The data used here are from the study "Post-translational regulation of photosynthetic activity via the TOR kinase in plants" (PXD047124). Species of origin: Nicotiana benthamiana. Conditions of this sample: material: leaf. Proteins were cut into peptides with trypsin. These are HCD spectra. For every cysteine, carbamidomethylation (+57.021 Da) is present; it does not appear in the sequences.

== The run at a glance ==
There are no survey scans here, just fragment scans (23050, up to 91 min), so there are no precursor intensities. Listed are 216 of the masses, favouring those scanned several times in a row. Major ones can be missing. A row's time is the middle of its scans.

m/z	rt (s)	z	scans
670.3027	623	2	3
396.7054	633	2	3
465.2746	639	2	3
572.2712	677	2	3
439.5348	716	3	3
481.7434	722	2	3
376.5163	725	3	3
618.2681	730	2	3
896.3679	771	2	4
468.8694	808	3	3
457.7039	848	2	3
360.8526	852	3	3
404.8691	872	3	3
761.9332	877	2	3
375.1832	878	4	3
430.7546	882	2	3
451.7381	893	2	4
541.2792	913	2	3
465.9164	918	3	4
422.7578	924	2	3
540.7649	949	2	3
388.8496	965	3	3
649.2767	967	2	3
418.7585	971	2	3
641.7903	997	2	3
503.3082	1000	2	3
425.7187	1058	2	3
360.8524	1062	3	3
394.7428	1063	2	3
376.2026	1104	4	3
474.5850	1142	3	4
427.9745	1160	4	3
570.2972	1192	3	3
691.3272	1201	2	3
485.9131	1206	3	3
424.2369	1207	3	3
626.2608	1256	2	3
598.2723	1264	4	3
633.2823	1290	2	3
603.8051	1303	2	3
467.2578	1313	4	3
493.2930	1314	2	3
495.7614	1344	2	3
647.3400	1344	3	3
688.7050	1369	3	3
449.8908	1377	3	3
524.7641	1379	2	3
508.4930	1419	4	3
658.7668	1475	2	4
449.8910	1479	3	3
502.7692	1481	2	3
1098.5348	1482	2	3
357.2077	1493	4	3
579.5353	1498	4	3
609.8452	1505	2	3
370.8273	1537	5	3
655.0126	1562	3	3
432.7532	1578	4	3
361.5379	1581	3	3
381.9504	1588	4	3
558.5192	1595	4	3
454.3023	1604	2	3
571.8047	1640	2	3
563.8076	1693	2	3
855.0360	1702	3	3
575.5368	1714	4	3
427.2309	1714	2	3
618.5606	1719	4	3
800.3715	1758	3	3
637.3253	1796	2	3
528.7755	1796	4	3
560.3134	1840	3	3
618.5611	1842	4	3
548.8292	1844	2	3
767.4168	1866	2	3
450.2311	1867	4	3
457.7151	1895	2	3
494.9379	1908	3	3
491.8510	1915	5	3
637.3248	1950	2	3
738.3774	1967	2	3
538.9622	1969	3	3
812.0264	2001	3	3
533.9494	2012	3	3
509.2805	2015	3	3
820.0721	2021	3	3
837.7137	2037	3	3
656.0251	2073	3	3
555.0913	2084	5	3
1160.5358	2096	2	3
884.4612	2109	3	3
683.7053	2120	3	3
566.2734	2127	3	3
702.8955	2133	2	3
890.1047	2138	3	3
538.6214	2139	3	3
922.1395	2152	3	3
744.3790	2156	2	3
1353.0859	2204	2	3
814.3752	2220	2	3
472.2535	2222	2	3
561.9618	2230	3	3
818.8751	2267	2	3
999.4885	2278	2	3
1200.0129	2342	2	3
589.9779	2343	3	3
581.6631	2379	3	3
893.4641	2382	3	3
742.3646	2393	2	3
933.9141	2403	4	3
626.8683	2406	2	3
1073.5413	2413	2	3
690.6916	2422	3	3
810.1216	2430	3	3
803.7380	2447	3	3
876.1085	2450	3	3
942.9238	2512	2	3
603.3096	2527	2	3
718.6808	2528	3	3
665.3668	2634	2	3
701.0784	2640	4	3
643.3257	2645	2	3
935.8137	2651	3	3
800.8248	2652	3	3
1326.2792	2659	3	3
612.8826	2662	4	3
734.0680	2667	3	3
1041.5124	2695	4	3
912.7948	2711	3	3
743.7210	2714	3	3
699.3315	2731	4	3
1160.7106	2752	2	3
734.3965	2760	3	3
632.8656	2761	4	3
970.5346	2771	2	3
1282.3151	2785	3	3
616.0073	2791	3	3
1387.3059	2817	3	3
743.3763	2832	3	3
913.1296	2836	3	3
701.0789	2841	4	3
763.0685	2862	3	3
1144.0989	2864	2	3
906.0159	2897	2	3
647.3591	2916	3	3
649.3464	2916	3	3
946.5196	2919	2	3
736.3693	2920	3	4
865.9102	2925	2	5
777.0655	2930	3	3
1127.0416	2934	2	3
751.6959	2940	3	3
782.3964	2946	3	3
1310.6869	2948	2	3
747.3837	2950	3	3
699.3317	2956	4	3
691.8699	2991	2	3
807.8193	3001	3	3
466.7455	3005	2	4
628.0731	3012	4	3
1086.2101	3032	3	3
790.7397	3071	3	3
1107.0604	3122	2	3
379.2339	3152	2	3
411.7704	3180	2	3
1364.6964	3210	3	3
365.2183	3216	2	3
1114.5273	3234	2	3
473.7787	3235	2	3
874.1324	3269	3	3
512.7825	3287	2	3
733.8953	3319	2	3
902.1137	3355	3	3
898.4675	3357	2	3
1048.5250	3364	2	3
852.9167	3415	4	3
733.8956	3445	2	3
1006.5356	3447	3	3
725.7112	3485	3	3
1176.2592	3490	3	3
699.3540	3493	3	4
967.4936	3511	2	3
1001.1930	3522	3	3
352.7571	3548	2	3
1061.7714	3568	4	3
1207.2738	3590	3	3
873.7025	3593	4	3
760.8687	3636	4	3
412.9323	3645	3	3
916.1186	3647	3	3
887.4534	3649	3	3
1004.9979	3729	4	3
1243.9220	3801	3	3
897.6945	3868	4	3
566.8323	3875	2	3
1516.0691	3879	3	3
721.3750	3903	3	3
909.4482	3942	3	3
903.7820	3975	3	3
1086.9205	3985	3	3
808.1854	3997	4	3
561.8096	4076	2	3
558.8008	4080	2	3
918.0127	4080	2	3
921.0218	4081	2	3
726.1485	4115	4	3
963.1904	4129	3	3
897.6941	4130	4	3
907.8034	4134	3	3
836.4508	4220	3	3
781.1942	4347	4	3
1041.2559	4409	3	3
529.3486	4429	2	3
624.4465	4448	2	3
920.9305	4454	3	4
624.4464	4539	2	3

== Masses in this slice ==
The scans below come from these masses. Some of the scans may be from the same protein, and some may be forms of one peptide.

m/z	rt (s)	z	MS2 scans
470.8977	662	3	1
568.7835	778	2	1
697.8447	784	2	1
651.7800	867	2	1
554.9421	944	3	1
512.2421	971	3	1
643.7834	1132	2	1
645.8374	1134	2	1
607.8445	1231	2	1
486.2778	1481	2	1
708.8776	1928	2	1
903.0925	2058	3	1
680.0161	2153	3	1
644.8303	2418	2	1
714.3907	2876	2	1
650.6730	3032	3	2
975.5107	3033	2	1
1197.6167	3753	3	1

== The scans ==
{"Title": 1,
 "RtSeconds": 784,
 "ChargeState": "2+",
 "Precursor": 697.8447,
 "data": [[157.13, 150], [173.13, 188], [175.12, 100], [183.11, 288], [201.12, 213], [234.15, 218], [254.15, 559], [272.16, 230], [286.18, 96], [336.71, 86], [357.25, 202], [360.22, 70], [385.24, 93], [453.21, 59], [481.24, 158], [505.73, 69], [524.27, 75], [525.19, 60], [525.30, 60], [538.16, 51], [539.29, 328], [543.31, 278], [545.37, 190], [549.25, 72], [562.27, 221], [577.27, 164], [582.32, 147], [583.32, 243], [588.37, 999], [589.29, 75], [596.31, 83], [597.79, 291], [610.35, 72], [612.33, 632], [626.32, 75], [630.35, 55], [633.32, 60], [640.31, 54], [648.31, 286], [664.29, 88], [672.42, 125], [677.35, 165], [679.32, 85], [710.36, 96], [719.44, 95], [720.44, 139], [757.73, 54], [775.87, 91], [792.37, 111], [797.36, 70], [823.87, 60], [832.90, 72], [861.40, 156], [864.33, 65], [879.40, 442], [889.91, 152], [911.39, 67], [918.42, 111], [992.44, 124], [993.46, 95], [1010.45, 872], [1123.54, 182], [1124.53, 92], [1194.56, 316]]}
Possible sequences:
1. VTAIMSDKGEESK, very strong
From: a variant or close relative of Elongation factor TuA, chloroplastic (TUFA, Q40450, Nicotiana sylvestris)
Matched peaks: 173.13 = a2, 183.11 = b2-H2O, 201.12 = b2, 234.15 = y2, 254.15 = b3-H2O, 272.16 = b3, 286.18 = int TAI, 357.25 = a4, 385.24 = b4, 505.73 = y9²⁺, 549.25 = y5, 562.27 = y10²⁺, 597.79 = y11²⁺, 648.31 = y12²⁺, 677.35 = y6, 792.37 = y7, 861.40 = y8-H2O, 879.40 = y8, 992.44 = y9-H2O, 1010.45 = y9, 1123.54 = y10, 1194.56 = y11

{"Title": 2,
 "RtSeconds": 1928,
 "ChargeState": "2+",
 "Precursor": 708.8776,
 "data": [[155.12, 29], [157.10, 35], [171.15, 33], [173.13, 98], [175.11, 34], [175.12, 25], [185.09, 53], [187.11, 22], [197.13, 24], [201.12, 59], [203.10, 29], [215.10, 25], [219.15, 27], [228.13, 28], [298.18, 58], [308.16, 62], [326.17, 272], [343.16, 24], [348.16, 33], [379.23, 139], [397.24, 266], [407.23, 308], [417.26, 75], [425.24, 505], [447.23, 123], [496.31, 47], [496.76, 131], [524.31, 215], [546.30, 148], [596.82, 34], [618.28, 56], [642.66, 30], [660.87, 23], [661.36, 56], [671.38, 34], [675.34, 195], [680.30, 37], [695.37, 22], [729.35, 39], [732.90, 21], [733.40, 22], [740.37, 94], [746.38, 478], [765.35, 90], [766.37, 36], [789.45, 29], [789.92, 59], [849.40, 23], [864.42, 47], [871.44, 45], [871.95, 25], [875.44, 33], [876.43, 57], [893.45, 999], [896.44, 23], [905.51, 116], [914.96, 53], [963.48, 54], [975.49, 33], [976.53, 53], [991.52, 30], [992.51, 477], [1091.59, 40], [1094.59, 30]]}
Possible sequences:
1. (pyro)-QLTVVFAEENRK, very strong
From: Serine/arginine-rich SC35-like splicing factor SCL33 (LOC104227823, A0A1U7WII2, Nicotiana sylvestris)
Matched peaks: 173.13 = int TV-CO, 197.13 = a2, 201.12 = int TV, 298.18 = a3, 308.16 = b3-H2O, 326.17 = b3, 348.16 = int FAE, 397.24 = a4, 407.23 = b4-H2O, 417.26 = y3, 425.24 = b4, 447.23 = y7²⁺, 496.31 = a5, 496.76 = y8²⁺, 524.31 = b5, 546.30 = y4, 596.82 = y10²⁺, 671.38 = b6, 675.34 = y5, 729.35 = y6-NH3, 746.38 = y6, 875.44 = y7-H2O, 893.45 = y7, 975.49 = y8-NH3, 992.51 = y8, 1091.59 = y9

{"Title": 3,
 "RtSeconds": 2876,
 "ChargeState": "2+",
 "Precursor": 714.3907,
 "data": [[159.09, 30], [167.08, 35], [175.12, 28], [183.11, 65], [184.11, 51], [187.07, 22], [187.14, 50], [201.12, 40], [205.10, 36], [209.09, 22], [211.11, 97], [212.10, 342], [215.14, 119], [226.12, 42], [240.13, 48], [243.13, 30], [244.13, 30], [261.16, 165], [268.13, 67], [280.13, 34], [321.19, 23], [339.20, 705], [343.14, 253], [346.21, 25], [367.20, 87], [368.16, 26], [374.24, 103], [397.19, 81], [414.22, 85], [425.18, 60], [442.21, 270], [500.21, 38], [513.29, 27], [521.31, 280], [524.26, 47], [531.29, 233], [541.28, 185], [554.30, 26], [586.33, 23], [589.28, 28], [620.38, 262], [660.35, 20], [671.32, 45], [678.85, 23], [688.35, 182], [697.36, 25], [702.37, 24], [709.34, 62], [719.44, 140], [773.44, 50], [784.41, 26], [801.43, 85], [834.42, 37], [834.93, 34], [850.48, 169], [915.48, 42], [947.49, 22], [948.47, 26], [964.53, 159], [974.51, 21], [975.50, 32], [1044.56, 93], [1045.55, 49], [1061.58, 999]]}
Possible sequences:
1. (pyro)-QVGVPNMVVFLNK, very strong
From: Elongation factor TuA, chloroplastic (TUFA, Q40450, Nicotiana sylvestris) (or a close relative)
Matched peaks: 183.11 = a2, 184.11 = int PN-CO, 211.11 = b2, 212.10 = int PN, 240.13 = a3, 244.13 = y2-NH3, 261.16 = y2, 268.13 = b3, 339.20 = a4, 343.14 = int PNM, 346.21 = int VVF, 367.20 = b4, 374.24 = y3, 442.21 = int VPNM, 521.31 = y4, 531.29 = y9²⁺, 541.28 = int PNMVV, 620.38 = y5, 688.35 = int PNMVVF, 709.34 = b7, 719.44 = y6, 850.48 = y7, 964.53 = y8, 1044.56 = y9-NH3, 1061.58 = y9

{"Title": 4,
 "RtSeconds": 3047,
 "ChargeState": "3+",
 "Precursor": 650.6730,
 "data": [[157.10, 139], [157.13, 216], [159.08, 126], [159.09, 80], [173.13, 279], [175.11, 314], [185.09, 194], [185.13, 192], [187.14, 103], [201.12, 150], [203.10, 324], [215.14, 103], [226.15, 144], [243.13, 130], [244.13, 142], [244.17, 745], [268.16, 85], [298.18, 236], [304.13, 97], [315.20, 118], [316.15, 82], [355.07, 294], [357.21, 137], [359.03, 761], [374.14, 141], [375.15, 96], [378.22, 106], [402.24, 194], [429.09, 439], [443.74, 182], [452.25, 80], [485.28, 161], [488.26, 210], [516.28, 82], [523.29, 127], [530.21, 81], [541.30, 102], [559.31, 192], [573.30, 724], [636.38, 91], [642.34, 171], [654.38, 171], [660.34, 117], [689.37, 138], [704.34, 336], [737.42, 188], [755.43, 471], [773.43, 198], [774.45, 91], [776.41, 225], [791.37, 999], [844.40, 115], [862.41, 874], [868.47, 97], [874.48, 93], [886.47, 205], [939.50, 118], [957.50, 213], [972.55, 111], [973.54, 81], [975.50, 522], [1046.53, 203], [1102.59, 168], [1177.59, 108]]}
Possible sequences:
1. TTLTAALTMALASMGNSAPK, very strong
From: Elongation factor TuA, chloroplastic (TUFA, Q40450, Nicotiana sylvestris) (or a close relative)
Matched peaks: 157.13 = int AL-CO, 159.08 = int AS, 175.11 = a2, 185.09 = b2-H2O, 185.13 = int AL, 187.14 = int TL-CO, 203.10 = b2, 215.14 = int TL, 226.15 = y2-H2O, 244.13 = int TAA, 244.17 = y2, 298.18 = b3-H2O, 304.13 = int TMA, 315.20 = y3, 357.21 = int LTAA, 402.24 = y4, 488.26 = b5, 516.28 = y5, 541.30 = b6-H2O, 559.31 = b6, 573.30 = y6, 654.38 = b7-H2O, 704.34 = y7, 755.43 = b8-H2O, 773.43 = b8, 791.37 = y8, 844.40 = y9-H2O, 862.41 = y9, 886.47 = b9-H2O, 957.50 = b10-H2O, 975.50 = b10, 1046.53 = y11, 1177.59 = y12

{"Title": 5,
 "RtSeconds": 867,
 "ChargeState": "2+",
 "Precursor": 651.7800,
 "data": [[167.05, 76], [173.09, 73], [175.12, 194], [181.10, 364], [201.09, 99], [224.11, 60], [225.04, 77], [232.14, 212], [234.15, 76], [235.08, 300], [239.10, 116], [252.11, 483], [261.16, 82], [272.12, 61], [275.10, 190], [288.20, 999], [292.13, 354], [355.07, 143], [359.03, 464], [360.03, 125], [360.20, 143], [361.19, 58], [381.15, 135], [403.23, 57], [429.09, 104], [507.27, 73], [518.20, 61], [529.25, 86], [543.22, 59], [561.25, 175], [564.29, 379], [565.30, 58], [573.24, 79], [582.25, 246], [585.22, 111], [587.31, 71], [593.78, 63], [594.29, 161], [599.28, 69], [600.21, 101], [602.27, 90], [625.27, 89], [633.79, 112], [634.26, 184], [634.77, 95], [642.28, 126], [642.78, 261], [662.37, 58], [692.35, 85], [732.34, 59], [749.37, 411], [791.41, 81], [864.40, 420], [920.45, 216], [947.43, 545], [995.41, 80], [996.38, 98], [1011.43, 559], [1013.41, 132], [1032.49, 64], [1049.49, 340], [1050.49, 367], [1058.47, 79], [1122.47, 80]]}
Possible sequences:
1. YQM(ox)DGQGFQGR, very strong
From: Serine/arginine-rich SC35-like splicing factor SCL33 (LOC104227823, A0A1U7WII2, Nicotiana sylvestris)
Matched peaks: 175.12 = y1, 232.14 = y2, 275.10 = b2-NH3, 292.13 = b2, 360.20 = y3, 507.27 = y4, 561.25 = y10-H2O²⁺, 564.29 = y5, 692.35 = y6, 732.34 = y7-NH3, 749.37 = y7, 864.40 = y8, 947.43 = y9-CH4SO, 1011.43 = y9, 1122.47 = y10-NH3
Probable co-eluting peptide: NHEEEMKDLR (2+, m/z 650.80): 252.11 = b2, 288.20 = y2, 381.15 = b3, 403.23 = y3, 662.37 = y5, 791.41 = y6, 920.45 = y7, 1013.41 = b8, 1049.49 = y8

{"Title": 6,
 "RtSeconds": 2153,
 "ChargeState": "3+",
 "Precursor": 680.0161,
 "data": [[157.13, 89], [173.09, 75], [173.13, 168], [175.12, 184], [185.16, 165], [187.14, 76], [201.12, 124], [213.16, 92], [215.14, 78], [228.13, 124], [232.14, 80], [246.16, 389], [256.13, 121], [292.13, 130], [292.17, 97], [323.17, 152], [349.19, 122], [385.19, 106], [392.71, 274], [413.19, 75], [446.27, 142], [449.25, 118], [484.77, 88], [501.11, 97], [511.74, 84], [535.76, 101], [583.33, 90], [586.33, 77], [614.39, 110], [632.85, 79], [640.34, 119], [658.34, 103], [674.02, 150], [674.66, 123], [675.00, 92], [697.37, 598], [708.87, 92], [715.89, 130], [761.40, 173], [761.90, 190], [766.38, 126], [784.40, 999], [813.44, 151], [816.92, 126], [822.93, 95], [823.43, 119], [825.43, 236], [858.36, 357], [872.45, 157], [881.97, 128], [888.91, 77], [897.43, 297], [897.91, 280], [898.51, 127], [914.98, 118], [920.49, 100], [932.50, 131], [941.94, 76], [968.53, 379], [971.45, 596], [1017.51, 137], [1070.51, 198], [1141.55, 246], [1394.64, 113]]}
Possible sequences:
1. (pyro)-QMGLSDKDIVALSGGHTLGR, very strong
From: L-ascorbate peroxidase 1, cytosolic (LOC104232845, A0A1U7XD90, Nicotiana sylvestris)
Matched peaks: 173.13 = int LS-CO, 175.12 = y1, 185.16 = int IV-CO, 187.14 = int TL-CO, 201.12 = int LS, 213.16 = int IV, 215.14 = int TL, 232.14 = y2, 292.17 = y5²⁺, 349.19 = y7²⁺, 392.71 = y8²⁺, 413.19 = b4, 446.27 = y4, 449.25 = y9²⁺, 484.77 = y10²⁺, 535.76 = b10²⁺, 583.33 = y5, 640.34 = y6, 674.02 = precursor-H2O³⁺, 697.37 = y7, 761.40 = y15-NH3²⁺, 761.90 = y15-NH3²⁺ isotope, 766.38 = y8-H2O, 784.40 = y8, 813.44 = y16²⁺, 858.36 = b8, 968.53 = y10, 971.45 = b9, 1070.51 = b10, 1141.55 = b11

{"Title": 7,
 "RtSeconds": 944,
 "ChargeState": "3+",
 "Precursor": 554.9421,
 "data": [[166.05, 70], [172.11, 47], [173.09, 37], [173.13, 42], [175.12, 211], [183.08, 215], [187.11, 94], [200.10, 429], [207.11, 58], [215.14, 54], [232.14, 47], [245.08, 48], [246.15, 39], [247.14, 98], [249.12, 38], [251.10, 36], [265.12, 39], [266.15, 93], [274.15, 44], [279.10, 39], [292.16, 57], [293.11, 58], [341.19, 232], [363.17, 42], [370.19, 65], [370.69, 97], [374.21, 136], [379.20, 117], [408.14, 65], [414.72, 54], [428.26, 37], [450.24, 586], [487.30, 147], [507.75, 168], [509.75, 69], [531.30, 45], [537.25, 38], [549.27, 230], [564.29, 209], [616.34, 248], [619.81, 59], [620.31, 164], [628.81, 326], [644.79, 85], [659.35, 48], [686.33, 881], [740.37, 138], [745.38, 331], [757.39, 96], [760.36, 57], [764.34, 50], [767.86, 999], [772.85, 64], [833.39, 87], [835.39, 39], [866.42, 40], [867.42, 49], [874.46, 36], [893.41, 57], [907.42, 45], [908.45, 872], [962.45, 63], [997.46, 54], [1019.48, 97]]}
Possible sequences:
1. KYDEIDAAPEERAR, very strong
From: Elongation factor TuA, chloroplastic (TUFA, Q40450, Nicotiana sylvestris) (or a close relative)
Matched peaks: 175.12 = y1, 245.08 = int DE, 246.15 = y2, 251.10 = int YD-CO, 266.15 = y4²⁺, 274.15 = b2-H2O, 279.10 = int YD, 292.16 = b2, 370.69 = y6-NH3²⁺, 379.20 = y6²⁺, 408.14 = int YDE, 414.72 = y7²⁺, 450.24 = y8²⁺, 507.75 = y9²⁺, 531.30 = y4, 549.27 = precursor-NH3³⁺, 564.29 = y10²⁺, 619.81 = y11-H2O²⁺, 628.81 = y11²⁺, 686.33 = y12²⁺, 740.37 = y6-NH3, 757.39 = y6, 764.34 = b6, 767.86 = y13²⁺, 835.39 = b7, 997.46 = y9-NH3
Probable co-eluting peptide: AQYEEIAQR (2+, m/z 554.28): 200.10 = b2, 363.17 = b3, 374.21 = y3, 487.30 = y4, 616.34 = y5, 745.38 = y6, 908.45 = y7

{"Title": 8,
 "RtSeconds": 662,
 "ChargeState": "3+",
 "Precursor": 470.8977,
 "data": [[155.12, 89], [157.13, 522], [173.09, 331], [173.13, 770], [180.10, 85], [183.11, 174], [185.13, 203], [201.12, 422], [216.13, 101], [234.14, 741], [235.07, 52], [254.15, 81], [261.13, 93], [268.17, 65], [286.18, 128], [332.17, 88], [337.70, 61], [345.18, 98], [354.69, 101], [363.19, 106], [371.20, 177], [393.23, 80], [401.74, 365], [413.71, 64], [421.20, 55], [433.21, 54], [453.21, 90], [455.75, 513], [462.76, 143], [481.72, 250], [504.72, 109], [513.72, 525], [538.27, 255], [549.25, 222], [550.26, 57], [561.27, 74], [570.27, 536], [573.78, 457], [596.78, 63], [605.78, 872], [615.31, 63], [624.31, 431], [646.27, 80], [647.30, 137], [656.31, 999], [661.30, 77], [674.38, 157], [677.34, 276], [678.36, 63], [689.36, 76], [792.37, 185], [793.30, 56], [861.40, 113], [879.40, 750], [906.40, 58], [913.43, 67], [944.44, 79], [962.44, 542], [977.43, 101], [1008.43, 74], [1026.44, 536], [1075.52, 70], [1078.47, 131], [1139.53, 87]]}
Relative to scan 1, the neutral mass is about 16.00 Da heavier. Recurring here: that scan's b2, y2, y5, y6, y7 and y8. Shifted by that mass, divided by the ion's charge: that scan's y9 to 1026.44, y9²⁺ to 513.72, y10 to 1139.53, y10²⁺ to 570.27, y11²⁺ to 605.78.
Possible sequences:
1. VTAIM(ox)SDKGEESK, very strong
From: a variant or close relative of Elongation factor TuA, chloroplastic (TUFA, Q40450, Nicotiana sylvestris)
Matched peaks: 157.13 = int AI-CO, 173.09 = y3-H2O²⁺, 173.13 = a2, 183.11 = b2-H2O, 185.13 = int AI, 201.12 = b2, 216.13 = y2-H2O, 234.14 = y2, 235.07 = int M(ox)S, 254.15 = b3-H2O, 261.13 = int IM(ox), 268.17 = int TAI-H2O, 286.18 = int TAI, 332.17 = int AIM(ox), 345.18 = y3-H2O, 363.19 = y3, 433.21 = int TAIM(ox), 481.72 = y9-CH4SO²⁺, 504.72 = y9-H2O²⁺, 513.72 = y9²⁺, 538.27 = y10-CH4SO²⁺, 549.25 = y5, 570.27 = y10²⁺, 573.78 = y11-CH4SO²⁺, 596.78 = y11-H2O²⁺, 605.78 = y11²⁺, 624.31 = y12-CH4SO²⁺, 647.30 = y12-H2O²⁺, 656.31 = y12²⁺, 677.34 = y6, 792.37 = y7, 861.40 = y8-H2O, 879.40 = y8, 962.44 = y9-CH4SO, 1008.43 = y9-H2O, 1026.44 = y9, 1075.52 = y10-CH4SO, 1139.53 = y10

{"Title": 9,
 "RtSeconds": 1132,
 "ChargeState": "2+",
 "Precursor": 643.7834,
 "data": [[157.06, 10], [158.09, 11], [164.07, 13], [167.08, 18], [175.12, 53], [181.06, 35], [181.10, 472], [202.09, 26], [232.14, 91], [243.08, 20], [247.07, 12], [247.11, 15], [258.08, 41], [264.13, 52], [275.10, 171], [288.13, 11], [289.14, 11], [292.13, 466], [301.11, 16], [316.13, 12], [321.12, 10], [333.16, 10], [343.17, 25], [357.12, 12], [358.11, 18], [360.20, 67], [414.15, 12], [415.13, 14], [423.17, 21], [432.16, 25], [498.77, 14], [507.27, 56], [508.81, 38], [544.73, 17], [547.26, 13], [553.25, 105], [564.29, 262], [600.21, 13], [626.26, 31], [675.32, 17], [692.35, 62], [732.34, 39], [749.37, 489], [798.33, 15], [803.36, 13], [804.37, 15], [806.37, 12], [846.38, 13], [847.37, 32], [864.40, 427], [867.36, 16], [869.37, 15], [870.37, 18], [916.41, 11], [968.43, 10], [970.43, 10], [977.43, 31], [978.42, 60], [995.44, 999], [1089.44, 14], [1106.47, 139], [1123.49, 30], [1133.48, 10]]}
Against scan 5, this peptide measures about 15.99 Da lighter. Recurring here: scan 5's y1, y2, y3, y4, y5, y6, y7 and y8. Shifted by that mass: scan 5's y9 to 995.44.
Possible sequences:
1. YQMDGQGFQGR, very strong
From: Serine/arginine-rich SC35-like splicing factor SCL33 (LOC104227823, A0A1U7WII2, Nicotiana sylvestris)
Matched peaks: 158.09 = y1-NH3, 175.12 = y1, 232.14 = y2, 247.07 = int MD, 264.13 = a2, 275.10 = b2-NH3, 292.13 = b2, 301.11 = int DGQ, 333.16 = int QGF, 343.17 = y3-NH3, 360.20 = y3, 423.17 = b3, 432.16 = int QMDG, 507.27 = y4, 547.26 = y5-NH3, 553.25 = y10-H2O²⁺, 564.29 = y5, 675.32 = y6-NH3, 692.35 = y6, 732.34 = y7-NH3, 749.37 = y7, 846.38 = y8-H2O, 847.37 = y8-NH3, 864.40 = y8, 977.43 = y9-H2O, 978.42 = y9-NH3, 995.44 = y9, 1106.47 = y10-NH3, 1123.49 = y10

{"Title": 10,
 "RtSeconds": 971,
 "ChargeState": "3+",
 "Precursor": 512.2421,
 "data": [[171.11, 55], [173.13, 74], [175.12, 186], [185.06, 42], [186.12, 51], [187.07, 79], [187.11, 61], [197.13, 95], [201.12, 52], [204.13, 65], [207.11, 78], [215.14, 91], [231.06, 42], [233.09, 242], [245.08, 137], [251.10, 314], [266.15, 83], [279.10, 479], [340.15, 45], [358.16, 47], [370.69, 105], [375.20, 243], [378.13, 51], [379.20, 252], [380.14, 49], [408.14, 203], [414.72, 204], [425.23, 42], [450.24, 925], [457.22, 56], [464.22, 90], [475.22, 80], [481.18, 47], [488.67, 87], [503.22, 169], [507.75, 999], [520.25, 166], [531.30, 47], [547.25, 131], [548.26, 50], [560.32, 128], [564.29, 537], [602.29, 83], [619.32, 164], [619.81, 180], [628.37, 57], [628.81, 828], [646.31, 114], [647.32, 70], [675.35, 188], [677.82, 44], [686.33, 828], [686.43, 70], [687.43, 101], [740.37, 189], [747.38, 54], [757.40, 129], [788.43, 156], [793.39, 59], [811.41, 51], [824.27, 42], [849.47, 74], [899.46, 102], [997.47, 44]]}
Against scan 7, this peptide measures about 128.10 Da lighter. Shared peaks include that scan's y6, y6²⁺, y7²⁺, y8²⁺, y9²⁺, y10²⁺, y11²⁺ and y12²⁺.
Possible sequences:
1. YDEIDAAPEERAR, very strong
From: Elongation factor TuA, chloroplastic (TUFA, Q40450, Nicotiana sylvestris) (or a close relative)
Matched peaks: 175.12 = y1, 187.07 = int DA, 245.08 = int DE, 251.10 = a2, 266.15 = y4²⁺, 279.10 = b2, 340.15 = int DEI-H2O, 358.16 = int DEI, 370.69 = y6-NH3²⁺, 379.20 = y6²⁺, 380.14 = a3, 408.14 = b3, 414.72 = y7²⁺, 450.24 = y8²⁺, 507.75 = y9²⁺, 531.30 = y4, 564.29 = y10²⁺, 619.81 = y11-H2O²⁺, 628.81 = y11²⁺, 686.33 = y12²⁺, 740.37 = y6-NH3, 757.40 = y6, 811.41 = y7-NH3, 899.46 = y8, 997.47 = y9-NH3
Probable co-eluting peptide: DDFVEQDR (2+, m/z 512.22): 231.06 = b2, 378.13 = b3, 547.25 = y4, 646.31 = y5, 793.39 = y6

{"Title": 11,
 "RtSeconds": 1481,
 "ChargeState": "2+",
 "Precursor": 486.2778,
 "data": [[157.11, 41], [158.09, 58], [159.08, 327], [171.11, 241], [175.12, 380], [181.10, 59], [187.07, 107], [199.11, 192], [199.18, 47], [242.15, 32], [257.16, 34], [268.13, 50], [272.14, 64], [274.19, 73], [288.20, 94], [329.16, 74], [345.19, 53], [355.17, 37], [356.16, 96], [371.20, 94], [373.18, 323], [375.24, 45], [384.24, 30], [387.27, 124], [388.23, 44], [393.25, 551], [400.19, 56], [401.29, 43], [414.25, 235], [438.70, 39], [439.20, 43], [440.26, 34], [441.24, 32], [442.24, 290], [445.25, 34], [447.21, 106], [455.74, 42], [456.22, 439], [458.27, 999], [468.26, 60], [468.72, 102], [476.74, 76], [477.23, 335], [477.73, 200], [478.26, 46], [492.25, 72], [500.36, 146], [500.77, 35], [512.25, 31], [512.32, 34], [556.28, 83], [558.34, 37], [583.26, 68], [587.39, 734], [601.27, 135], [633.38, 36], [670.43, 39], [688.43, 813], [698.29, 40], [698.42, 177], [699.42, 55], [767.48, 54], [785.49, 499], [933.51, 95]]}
Possible sequences:
1. DAPTSLLVR, very strong
From: Serine/arginine-rich SC35-like splicing factor SCL33 (LOC104227823, A0A1U7WII2, Nicotiana sylvestris)
Matched peaks: 157.11 = y1-H2O, 158.09 = y1-NH3, 159.08 = a2, 171.11 = int PT-CO, 175.12 = y1, 181.10 = int PT-H2O, 187.07 = b2, 199.11 = int PT, 257.16 = y2-NH3, 274.19 = y2, 384.24 = y7-H2O²⁺, 387.27 = y3, 393.25 = y7²⁺, 500.36 = y4, 587.39 = y5, 670.43 = y6-H2O, 688.43 = y6, 767.48 = y7-H2O, 785.49 = y7

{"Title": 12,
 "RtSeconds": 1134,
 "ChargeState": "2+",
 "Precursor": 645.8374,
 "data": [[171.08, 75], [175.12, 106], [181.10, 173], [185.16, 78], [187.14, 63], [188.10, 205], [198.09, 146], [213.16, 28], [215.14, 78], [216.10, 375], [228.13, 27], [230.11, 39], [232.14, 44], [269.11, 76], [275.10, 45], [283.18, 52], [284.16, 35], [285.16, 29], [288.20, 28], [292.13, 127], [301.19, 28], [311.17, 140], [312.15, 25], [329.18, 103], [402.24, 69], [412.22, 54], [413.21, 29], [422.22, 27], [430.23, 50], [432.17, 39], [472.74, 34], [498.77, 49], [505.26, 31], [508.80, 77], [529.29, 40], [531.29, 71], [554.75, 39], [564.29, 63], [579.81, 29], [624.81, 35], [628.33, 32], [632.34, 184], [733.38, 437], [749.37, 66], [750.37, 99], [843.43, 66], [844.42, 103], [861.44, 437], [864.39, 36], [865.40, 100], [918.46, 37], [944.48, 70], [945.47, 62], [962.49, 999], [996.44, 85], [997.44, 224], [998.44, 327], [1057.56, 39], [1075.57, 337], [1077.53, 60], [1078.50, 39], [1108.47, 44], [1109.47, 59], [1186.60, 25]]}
Possible sequences:
1. TGGLSLSLAGSDGR, strong
From: AT-hook motif nuclear-localized protein (LOC104236236, A0A1U7XFJ0, Nicotiana sylvestris)
Matched peaks: 175.12 = y1, 188.10 = a3, 198.09 = b3-H2O, 216.10 = b3, 228.13 = int GGL, 232.14 = y2, 301.19 = a4, 311.17 = b4-H2O, 329.18 = b4, 472.74 = y10-H2O²⁺, 944.48 = y10-H2O, 945.47 = y10-NH3, 962.49 = y10, 1057.56 = y11-H2O, 1075.57 = y11

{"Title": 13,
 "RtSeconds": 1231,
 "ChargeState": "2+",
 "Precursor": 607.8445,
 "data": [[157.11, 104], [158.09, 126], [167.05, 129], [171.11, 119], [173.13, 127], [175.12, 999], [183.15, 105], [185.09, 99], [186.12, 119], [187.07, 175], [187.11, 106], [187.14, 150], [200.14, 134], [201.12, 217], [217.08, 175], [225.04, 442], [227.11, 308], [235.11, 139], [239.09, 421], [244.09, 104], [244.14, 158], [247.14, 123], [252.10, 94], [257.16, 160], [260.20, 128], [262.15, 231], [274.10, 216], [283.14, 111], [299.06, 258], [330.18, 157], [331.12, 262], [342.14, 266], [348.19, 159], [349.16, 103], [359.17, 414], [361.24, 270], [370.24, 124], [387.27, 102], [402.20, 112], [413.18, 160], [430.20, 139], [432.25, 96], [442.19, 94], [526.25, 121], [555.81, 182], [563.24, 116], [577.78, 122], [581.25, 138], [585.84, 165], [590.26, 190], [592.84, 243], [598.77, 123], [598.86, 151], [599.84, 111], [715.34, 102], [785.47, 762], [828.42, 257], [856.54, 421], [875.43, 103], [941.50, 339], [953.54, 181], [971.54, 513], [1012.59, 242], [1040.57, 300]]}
Relative to scan 11, this peptide measures about 243.13 Da heavier. Recurring here: scan 11's y1 and y3. Moved by the same mass: that scan's b2 to 430.20 (b4 here).
Possible sequences:
1. SRDAPTSLLVR, very strong
From: Serine/arginine-rich SC35-like splicing factor SCL33 (LOC104227823, A0A1U7WII2, Nicotiana sylvestris)
Matched peaks: 157.11 = y1-H2O, 158.09 = y1-NH3, 173.13 = int SL-CO, 175.12 = y1, 187.07 = int DA, 201.12 = int SL, 227.11 = b2-NH3, 244.14 = b2, 257.16 = y2-NH3, 342.14 = b3-NH3, 359.17 = b3, 370.24 = y3-NH3, 387.27 = y3, 413.18 = b4-NH3, 430.20 = b4, 555.81 = y10-NH3²⁺, 715.34 = b7, 828.42 = b8, 856.54 = y8, 941.50 = b9, 953.54 = y9-H2O, 971.54 = y9, 1040.57 = b10

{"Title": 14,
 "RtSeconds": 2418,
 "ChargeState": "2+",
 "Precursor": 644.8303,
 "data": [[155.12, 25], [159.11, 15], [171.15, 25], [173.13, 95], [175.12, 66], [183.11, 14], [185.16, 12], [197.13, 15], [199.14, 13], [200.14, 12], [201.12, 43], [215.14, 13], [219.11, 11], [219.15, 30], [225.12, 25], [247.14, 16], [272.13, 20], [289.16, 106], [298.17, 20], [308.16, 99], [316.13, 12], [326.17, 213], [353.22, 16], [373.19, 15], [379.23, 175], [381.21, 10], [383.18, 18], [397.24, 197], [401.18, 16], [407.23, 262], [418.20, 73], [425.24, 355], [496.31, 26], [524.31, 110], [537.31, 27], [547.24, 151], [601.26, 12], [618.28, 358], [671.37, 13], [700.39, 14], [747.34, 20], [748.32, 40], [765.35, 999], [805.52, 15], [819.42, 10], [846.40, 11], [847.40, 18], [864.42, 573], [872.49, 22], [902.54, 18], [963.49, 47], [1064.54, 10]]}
Against scan 2, the neutral mass is about 128.09 Da lighter. The peaks in common include scan 2's b3, b4, b5 and b6. Shifted by that mass: that scan's y3 to 289.16 (y2 here), y4 to 418.20 (y3 here), y5 to 547.24 (y4 here), y6 to 618.28 (y5 here), y7 to 765.35 (y6 here).
Possible sequences:
1. (pyro)-QLTVVFAEENR, very strong
From: Serine/arginine-rich SC35-like splicing factor SCL33 (LOC104227823, A0A1U7WII2, Nicotiana sylvestris)
Matched peaks: 171.15 = int VV-CO, 173.13 = int TV-CO, 175.12 = y1, 183.11 = int TV-H2O, 197.13 = a2, 199.14 = int VV, 201.12 = int TV, 215.14 = int LT, 219.11 = int FA, 219.15 = int VF-CO, 225.12 = b2, 247.14 = int VF, 272.13 = y2-NH3, 289.16 = y2, 298.17 = a3, 308.16 = b3-H2O, 326.17 = b3, 383.18 = y6²⁺, 397.24 = a4, 401.18 = y3-NH3, 407.23 = b4-H2O, 418.20 = y3, 425.24 = b4, 496.31 = a5, 524.31 = b5, 547.24 = y4, 601.26 = y5-NH3, 618.28 = y5, 671.37 = b6, 747.34 = y6-H2O, 748.32 = y6-NH3, 765.35 = y6, 846.40 = y7-H2O, 847.40 = y7-NH3, 864.42 = y7, 963.49 = y8, 1064.54 = y9

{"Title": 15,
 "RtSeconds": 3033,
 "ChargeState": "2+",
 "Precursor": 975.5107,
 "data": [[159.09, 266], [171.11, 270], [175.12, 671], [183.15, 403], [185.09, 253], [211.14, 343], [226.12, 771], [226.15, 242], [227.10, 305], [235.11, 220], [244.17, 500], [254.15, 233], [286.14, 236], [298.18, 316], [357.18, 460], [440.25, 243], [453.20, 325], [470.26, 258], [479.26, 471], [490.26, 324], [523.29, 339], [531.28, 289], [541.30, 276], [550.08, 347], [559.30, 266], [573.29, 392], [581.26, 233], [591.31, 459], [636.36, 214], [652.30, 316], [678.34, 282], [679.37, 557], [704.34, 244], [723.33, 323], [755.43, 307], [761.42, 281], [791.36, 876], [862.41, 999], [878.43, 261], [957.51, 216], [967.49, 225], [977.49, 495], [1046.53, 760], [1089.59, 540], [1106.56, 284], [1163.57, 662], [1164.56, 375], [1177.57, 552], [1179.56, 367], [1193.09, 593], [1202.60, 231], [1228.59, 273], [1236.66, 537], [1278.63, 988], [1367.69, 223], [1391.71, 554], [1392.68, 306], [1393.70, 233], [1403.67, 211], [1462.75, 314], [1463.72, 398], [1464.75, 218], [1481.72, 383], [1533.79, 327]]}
Same neutral mass as scan 4, at another charge and at about the same time. The peaks in common include that scan's b6, y2, y6, y7, y8, y9, y11 and y12.
Possible sequences:
1. TTLTAALTMALASMGNSAPK, strong
From: Elongation factor TuA, chloroplastic (TUFA, Q40450, Nicotiana sylvestris) (or a close relative)
Matched peaks: 185.09 = b2-H2O, 226.15 = y2-H2O, 244.17 = y2, 298.18 = b3-H2O, 470.26 = b5-H2O, 541.30 = b6-H2O, 559.30 = b6, 573.29 = y6, 704.34 = y7, 755.43 = b8-H2O, 791.36 = y8, 862.41 = y9, 957.51 = b10-H2O, 1046.53 = y11, 1177.57 = y12, 1278.63 = y13, 1391.71 = y14, 1462.75 = y15, 1533.79 = y16

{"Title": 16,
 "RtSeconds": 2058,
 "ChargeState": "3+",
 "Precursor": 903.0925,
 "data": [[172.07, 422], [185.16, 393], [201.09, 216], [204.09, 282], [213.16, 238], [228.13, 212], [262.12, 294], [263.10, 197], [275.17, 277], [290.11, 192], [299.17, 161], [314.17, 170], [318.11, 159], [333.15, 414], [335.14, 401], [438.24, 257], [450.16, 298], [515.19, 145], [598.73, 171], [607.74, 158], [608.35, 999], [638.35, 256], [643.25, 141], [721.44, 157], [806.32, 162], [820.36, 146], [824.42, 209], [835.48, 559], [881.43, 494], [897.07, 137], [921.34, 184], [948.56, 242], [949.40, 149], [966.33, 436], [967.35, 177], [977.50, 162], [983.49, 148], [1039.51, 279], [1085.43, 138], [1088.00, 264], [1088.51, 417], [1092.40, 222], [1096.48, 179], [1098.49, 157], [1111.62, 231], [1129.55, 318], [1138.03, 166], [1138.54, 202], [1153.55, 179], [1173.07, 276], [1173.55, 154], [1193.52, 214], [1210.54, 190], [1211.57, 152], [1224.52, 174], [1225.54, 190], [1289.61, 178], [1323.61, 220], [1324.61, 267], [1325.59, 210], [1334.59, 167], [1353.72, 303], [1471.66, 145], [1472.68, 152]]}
Possible sequences:
1. NGYDPCEQQYVQNYLNLPHVQK, very strong
From: Carboxypeptidase (LOC104241377, A0A1U7XUK4, Nicotiana sylvestris)
Matched peaks: 172.07 = b2, 275.17 = y2, 318.11 = b3-NH3, 335.14 = b3, 450.16 = b4, 515.19 = int PCEQ, 608.35 = y5, 643.25 = int PCEQQ, 721.44 = y6, 806.32 = int PCEQQY, 835.48 = y7, 897.07 = precursor-H2O³⁺, 948.56 = y8, 1092.40 = b9, 1111.62 = y9, 1129.55 = y18²⁺, 1353.72 = y11

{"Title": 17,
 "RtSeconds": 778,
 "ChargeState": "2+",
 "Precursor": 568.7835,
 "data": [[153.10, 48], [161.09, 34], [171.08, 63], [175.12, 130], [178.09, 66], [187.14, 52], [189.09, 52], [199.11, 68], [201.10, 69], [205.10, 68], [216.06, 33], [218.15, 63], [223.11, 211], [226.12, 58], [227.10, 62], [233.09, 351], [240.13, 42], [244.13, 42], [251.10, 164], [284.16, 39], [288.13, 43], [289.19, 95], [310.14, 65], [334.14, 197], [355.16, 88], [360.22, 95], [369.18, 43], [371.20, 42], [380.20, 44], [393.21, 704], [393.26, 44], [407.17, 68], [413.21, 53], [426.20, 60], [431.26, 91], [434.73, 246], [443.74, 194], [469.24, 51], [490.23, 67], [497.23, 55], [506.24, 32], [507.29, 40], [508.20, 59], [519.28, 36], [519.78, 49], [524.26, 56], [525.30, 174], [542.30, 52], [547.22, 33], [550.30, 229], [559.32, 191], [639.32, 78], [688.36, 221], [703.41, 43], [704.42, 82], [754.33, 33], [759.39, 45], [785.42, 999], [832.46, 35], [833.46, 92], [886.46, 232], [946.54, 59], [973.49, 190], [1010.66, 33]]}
Possible sequences:
1. YSTPEQAAAAK, very strong
From: AT-hook motif nuclear-localized protein (LOC104215176, A0A1U7VLL0, Nicotiana sylvestris)
Matched peaks: 161.09 = int ST-CO, 171.08 = int ST-H2O, 189.09 = int ST, 199.11 = int TP, 218.15 = y2, 223.11 = a2, 227.10 = int PE, 233.09 = b2-H2O, 251.10 = b2, 289.19 = y3, 334.14 = b3-H2O, 355.16 = int PEQ, 360.22 = y4, 393.21 = y8²⁺, 426.20 = int PEQA, 431.26 = y5, 434.73 = y9-H2O²⁺, 443.74 = y9²⁺, 542.30 = y6-NH3, 559.32 = y6, 688.36 = y7, 785.42 = y8, 886.46 = y9, 973.49 = y10

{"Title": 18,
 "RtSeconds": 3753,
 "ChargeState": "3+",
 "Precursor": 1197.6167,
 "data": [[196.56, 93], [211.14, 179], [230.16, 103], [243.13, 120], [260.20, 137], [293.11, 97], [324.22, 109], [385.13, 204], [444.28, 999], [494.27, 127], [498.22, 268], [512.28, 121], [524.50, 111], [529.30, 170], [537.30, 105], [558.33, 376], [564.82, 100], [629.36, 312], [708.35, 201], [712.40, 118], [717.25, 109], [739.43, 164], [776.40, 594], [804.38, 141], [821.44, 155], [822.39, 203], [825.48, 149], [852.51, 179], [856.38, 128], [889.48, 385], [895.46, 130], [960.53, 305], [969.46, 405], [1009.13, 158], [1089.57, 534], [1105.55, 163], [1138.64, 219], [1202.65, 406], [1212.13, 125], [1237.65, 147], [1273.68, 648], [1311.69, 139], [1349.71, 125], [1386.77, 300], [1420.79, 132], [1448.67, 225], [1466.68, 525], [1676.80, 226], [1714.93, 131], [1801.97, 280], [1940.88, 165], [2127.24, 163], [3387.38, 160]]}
Possible sequences:
1. ELLSSYEFPGDDIPIISGSALLALEALM(ox)ANPSIK, strong
From: Elongation factor TuA, chloroplastic (TUFA, Q40450, Nicotiana sylvestris)
Matched peaks: 211.14 = int IP, 243.13 = b2, 260.20 = y2, 293.11 = int YE, 385.13 = int PGDD, 444.28 = y4, 498.22 = int PGDDI, 558.33 = y5, 629.36 = y6, 712.40 = y7-CH4SO, 776.40 = y7, 804.38 = b7-H2O, 822.39 = b7, 825.48 = y8-CH4SO, 889.48 = y8, 960.53 = y9, 969.46 = b8, 1089.57 = y10, 1202.65 = y11, 1273.68 = y12, 1311.69 = y26²⁺, 1386.77 = y13, 1448.67 = b13-H2O, 1466.68 = b13, 1676.80 = b15, 1714.93 = y17, 1801.97 = y18

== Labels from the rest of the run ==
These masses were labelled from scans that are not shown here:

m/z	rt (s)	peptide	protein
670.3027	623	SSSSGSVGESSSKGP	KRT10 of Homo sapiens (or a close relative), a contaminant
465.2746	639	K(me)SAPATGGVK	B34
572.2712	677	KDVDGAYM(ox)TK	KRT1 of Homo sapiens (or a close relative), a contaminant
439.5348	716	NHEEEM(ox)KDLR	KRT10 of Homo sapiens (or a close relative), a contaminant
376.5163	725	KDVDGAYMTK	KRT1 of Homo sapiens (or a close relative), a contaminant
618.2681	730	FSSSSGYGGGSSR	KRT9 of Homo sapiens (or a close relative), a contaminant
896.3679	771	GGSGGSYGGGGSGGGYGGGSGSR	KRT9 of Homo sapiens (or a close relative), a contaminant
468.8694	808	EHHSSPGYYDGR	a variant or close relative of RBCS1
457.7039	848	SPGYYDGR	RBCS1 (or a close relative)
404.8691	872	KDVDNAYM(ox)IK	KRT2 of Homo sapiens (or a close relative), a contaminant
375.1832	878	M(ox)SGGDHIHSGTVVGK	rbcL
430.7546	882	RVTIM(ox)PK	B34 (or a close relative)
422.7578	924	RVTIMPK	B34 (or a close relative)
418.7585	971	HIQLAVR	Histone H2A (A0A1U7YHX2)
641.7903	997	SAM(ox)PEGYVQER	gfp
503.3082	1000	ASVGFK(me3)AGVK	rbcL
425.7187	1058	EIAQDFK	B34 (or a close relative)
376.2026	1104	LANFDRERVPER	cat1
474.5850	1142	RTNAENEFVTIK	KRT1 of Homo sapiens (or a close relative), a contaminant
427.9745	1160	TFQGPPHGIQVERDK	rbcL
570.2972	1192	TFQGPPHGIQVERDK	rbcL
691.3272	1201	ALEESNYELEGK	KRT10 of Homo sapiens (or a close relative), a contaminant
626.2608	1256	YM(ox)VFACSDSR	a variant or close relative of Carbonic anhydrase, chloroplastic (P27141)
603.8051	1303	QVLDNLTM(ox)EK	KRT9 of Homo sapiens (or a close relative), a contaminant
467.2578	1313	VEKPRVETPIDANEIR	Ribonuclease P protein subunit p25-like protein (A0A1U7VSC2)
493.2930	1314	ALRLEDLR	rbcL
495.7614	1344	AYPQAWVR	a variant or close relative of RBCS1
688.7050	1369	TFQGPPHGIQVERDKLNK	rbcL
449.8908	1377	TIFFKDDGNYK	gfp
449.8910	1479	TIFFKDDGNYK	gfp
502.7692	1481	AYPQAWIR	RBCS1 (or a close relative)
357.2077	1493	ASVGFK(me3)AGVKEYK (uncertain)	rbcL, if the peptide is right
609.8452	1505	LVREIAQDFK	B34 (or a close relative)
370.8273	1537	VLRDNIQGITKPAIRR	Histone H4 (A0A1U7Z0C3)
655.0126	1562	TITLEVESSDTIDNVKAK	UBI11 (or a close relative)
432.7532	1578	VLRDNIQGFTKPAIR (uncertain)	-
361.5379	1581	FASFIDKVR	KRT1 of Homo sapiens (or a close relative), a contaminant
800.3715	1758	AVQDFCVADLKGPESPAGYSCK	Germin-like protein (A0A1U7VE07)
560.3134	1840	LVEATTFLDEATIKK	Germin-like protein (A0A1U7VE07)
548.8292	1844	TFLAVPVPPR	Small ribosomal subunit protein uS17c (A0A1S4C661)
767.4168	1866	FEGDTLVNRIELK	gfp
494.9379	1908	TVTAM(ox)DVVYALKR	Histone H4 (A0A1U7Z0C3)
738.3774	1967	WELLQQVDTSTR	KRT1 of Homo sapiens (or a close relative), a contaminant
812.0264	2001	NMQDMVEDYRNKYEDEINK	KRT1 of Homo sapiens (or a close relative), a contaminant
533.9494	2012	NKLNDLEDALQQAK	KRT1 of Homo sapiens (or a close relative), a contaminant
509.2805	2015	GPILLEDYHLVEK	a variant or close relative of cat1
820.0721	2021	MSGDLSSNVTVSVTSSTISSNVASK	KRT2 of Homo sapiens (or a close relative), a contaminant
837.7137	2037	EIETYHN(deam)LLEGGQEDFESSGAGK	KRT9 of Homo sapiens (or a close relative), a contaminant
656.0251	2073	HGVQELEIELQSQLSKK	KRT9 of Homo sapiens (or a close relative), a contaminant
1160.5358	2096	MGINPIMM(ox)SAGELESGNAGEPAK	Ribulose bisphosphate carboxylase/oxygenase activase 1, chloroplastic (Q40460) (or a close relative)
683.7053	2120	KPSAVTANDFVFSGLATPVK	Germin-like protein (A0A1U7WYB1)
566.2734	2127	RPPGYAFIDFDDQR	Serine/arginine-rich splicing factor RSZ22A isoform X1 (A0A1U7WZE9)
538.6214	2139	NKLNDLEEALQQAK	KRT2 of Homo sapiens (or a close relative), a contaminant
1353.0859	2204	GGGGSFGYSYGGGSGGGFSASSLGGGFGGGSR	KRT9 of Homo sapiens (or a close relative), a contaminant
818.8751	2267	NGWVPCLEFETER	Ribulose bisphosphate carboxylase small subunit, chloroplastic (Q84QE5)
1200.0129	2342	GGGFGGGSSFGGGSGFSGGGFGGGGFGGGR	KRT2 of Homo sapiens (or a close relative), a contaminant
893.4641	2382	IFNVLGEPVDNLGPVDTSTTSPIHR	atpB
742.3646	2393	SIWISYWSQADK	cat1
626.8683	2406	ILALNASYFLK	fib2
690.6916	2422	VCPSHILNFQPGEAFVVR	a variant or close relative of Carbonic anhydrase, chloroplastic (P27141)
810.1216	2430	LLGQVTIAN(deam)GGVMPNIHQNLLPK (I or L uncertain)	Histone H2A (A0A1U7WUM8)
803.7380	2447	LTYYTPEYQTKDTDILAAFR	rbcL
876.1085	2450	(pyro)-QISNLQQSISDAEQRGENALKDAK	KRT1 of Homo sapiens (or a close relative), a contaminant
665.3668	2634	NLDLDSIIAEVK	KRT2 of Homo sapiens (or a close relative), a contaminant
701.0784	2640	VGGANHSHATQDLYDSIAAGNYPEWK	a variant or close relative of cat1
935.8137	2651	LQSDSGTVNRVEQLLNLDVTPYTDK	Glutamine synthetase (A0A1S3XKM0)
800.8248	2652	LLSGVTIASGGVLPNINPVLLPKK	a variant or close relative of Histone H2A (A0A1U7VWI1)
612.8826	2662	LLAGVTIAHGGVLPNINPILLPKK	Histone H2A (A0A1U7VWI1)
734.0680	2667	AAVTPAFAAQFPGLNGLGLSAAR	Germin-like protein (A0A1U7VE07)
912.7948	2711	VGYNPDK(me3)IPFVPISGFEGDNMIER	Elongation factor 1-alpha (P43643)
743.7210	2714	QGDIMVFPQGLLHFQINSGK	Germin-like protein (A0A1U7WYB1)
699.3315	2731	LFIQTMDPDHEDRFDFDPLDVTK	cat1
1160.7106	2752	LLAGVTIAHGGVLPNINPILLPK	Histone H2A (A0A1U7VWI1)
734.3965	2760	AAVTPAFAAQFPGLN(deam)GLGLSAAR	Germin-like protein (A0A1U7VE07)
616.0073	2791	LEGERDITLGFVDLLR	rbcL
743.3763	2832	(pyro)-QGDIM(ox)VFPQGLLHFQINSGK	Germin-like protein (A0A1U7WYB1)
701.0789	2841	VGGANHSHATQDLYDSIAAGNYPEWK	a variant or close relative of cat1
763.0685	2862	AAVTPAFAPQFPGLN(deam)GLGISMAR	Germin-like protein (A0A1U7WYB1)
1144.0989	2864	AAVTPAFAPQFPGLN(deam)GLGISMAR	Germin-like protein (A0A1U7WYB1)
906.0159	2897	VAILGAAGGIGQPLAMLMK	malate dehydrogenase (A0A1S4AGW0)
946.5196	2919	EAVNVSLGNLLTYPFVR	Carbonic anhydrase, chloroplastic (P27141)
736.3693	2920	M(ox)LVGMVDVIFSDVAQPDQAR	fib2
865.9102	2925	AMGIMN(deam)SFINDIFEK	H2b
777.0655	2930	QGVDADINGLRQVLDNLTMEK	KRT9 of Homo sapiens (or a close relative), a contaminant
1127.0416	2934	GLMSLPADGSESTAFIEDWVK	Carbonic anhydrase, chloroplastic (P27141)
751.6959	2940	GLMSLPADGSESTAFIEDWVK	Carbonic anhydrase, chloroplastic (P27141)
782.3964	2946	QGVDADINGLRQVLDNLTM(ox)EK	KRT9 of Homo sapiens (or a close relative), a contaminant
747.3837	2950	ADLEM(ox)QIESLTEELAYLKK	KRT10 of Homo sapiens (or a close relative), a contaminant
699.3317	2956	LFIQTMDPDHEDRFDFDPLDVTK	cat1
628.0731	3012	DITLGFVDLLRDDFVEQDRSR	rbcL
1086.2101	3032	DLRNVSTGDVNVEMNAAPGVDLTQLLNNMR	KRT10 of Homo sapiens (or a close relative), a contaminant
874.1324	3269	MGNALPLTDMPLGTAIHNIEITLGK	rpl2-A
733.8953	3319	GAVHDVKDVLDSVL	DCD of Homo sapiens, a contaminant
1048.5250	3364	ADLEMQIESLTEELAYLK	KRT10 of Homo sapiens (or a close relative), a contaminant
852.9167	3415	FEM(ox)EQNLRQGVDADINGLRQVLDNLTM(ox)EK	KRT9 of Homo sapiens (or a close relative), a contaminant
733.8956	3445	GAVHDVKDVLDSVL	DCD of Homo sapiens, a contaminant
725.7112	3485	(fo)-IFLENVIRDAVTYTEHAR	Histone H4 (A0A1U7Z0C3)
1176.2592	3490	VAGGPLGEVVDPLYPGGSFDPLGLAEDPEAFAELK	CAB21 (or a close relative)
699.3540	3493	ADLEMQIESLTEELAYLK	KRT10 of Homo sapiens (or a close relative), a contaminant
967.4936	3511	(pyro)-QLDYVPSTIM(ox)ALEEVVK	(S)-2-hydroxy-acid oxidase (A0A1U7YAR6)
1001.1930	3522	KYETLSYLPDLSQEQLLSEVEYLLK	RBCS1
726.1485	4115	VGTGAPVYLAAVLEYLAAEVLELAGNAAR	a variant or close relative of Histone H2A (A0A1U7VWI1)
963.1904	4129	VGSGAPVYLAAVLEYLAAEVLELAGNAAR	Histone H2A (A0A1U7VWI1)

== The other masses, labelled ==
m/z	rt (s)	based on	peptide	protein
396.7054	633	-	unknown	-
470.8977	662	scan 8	VTAIM(ox)SDKGEESK	a variant or close relative of TUFA
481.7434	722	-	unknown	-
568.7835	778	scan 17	YSTPEQAAAAK	AT-hook motif nuclear-localized protein (A0A1U7VLL0)
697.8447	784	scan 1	VTAIMSDKGEESK	a variant or close relative of TUFA
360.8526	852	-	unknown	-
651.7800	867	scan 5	YQM(ox)DGQGFQGR	Serine/arginine-rich SC35-like splicing factor SCL33 (A0A1U7WII2)
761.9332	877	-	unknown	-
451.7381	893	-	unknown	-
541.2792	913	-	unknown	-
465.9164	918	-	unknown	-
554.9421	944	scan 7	KYDEIDAAPEERAR	TUFA (or a close relative)
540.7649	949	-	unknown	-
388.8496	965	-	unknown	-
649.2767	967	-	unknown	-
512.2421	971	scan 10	YDEIDAAPEERAR	TUFA (or a close relative)
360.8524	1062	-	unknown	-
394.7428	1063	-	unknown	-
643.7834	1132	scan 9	YQMDGQGFQGR	Serine/arginine-rich SC35-like splicing factor SCL33 (A0A1U7WII2)
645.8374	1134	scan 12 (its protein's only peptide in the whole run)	TGGLSLSLAGSDGR	AT-hook motif nuclear-localized protein (A0A1U7XFJ0) (rests on one peptide)
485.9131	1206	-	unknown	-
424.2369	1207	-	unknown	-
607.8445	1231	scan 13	SRDAPTSLLVR	Serine/arginine-rich SC35-like splicing factor SCL33 (A0A1U7WII2)
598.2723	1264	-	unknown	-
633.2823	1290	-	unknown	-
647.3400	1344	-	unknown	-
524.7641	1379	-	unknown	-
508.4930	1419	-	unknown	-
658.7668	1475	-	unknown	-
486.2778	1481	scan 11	DAPTSLLVR	Serine/arginine-rich SC35-like splicing factor SCL33 (A0A1U7WII2)
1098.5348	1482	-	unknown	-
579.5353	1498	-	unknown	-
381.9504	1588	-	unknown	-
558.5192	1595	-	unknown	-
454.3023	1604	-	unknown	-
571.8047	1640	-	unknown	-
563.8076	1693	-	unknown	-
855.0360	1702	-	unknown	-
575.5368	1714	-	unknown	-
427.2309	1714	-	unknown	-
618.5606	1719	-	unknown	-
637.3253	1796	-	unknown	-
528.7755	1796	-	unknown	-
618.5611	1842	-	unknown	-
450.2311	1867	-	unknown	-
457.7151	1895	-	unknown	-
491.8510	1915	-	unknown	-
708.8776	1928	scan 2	(pyro)-QLTVVFAEENRK	Serine/arginine-rich SC35-like splicing factor SCL33 (A0A1U7WII2)
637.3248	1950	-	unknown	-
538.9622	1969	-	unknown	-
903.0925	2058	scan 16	NGYDPCEQQYVQNYLNLPHVQK	Carboxypeptidase (A0A1U7XUK4)
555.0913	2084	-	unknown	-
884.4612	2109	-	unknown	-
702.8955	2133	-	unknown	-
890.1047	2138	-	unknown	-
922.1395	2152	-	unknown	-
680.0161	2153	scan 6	(pyro)-QMGLSDKDIVALSGGHTLGR	L-ascorbate peroxidase 1, cytosolic (A0A1U7XD90)
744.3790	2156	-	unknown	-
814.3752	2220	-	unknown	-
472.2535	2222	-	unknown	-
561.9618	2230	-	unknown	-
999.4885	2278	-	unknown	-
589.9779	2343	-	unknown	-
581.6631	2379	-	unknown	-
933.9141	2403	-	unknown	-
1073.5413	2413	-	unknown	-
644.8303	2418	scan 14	(pyro)-QLTVVFAEENR	Serine/arginine-rich SC35-like splicing factor SCL33 (A0A1U7WII2)
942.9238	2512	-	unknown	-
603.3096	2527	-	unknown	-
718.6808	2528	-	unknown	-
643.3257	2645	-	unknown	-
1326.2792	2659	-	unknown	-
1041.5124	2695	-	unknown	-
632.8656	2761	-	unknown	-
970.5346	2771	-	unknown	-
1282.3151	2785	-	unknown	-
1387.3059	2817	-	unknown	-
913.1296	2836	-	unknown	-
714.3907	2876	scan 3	(pyro)-QVGVPNMVVFLNK	TUFA (or a close relative)
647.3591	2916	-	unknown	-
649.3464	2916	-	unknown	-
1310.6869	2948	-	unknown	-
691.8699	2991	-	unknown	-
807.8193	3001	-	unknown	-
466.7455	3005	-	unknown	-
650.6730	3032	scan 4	TTLTAALTMALASMGNSAPK	TUFA (or a close relative)
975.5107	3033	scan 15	TTLTAALTMALASMGNSAPK	TUFA (or a close relative)
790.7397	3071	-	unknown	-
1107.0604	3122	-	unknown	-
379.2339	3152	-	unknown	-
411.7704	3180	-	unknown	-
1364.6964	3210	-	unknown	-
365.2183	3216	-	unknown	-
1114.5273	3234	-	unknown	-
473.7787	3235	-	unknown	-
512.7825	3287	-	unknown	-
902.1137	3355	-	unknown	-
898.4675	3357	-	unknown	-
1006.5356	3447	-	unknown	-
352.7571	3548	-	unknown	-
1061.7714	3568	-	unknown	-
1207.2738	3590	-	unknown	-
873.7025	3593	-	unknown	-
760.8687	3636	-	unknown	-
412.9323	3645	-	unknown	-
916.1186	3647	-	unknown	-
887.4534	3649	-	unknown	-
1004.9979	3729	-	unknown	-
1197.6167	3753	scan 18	ELLSSYEFPGDDIPIISGSALLALEALM(ox)ANPSIK	TUFA
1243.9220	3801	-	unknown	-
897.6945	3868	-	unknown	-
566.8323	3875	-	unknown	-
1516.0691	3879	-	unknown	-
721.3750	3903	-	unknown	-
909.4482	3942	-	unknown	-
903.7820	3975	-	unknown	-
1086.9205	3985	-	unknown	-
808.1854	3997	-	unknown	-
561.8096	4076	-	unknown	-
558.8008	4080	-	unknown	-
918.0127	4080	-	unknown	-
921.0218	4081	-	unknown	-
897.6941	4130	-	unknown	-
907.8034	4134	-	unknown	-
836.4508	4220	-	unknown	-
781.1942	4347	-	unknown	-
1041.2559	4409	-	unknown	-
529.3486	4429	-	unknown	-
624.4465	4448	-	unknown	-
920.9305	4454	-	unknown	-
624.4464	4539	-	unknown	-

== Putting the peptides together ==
- Scans 1, 3, 4, 7, 8, 10, 15 and 18: 6 peptides of Elongation factor TuA, chloroplastic (TUFA, Q40450, Nicotiana sylvestris) or of its close relatives.
- Scans 2, 5, 9, 11, 13 and 14: 5 peptides of Serine/arginine-rich SC35-like splicing factor SCL33 (LOC104227823, A0A1U7WII2, Nicotiana sylvestris). These scans cover residues 32-42 and 96-118 of its 263 residues.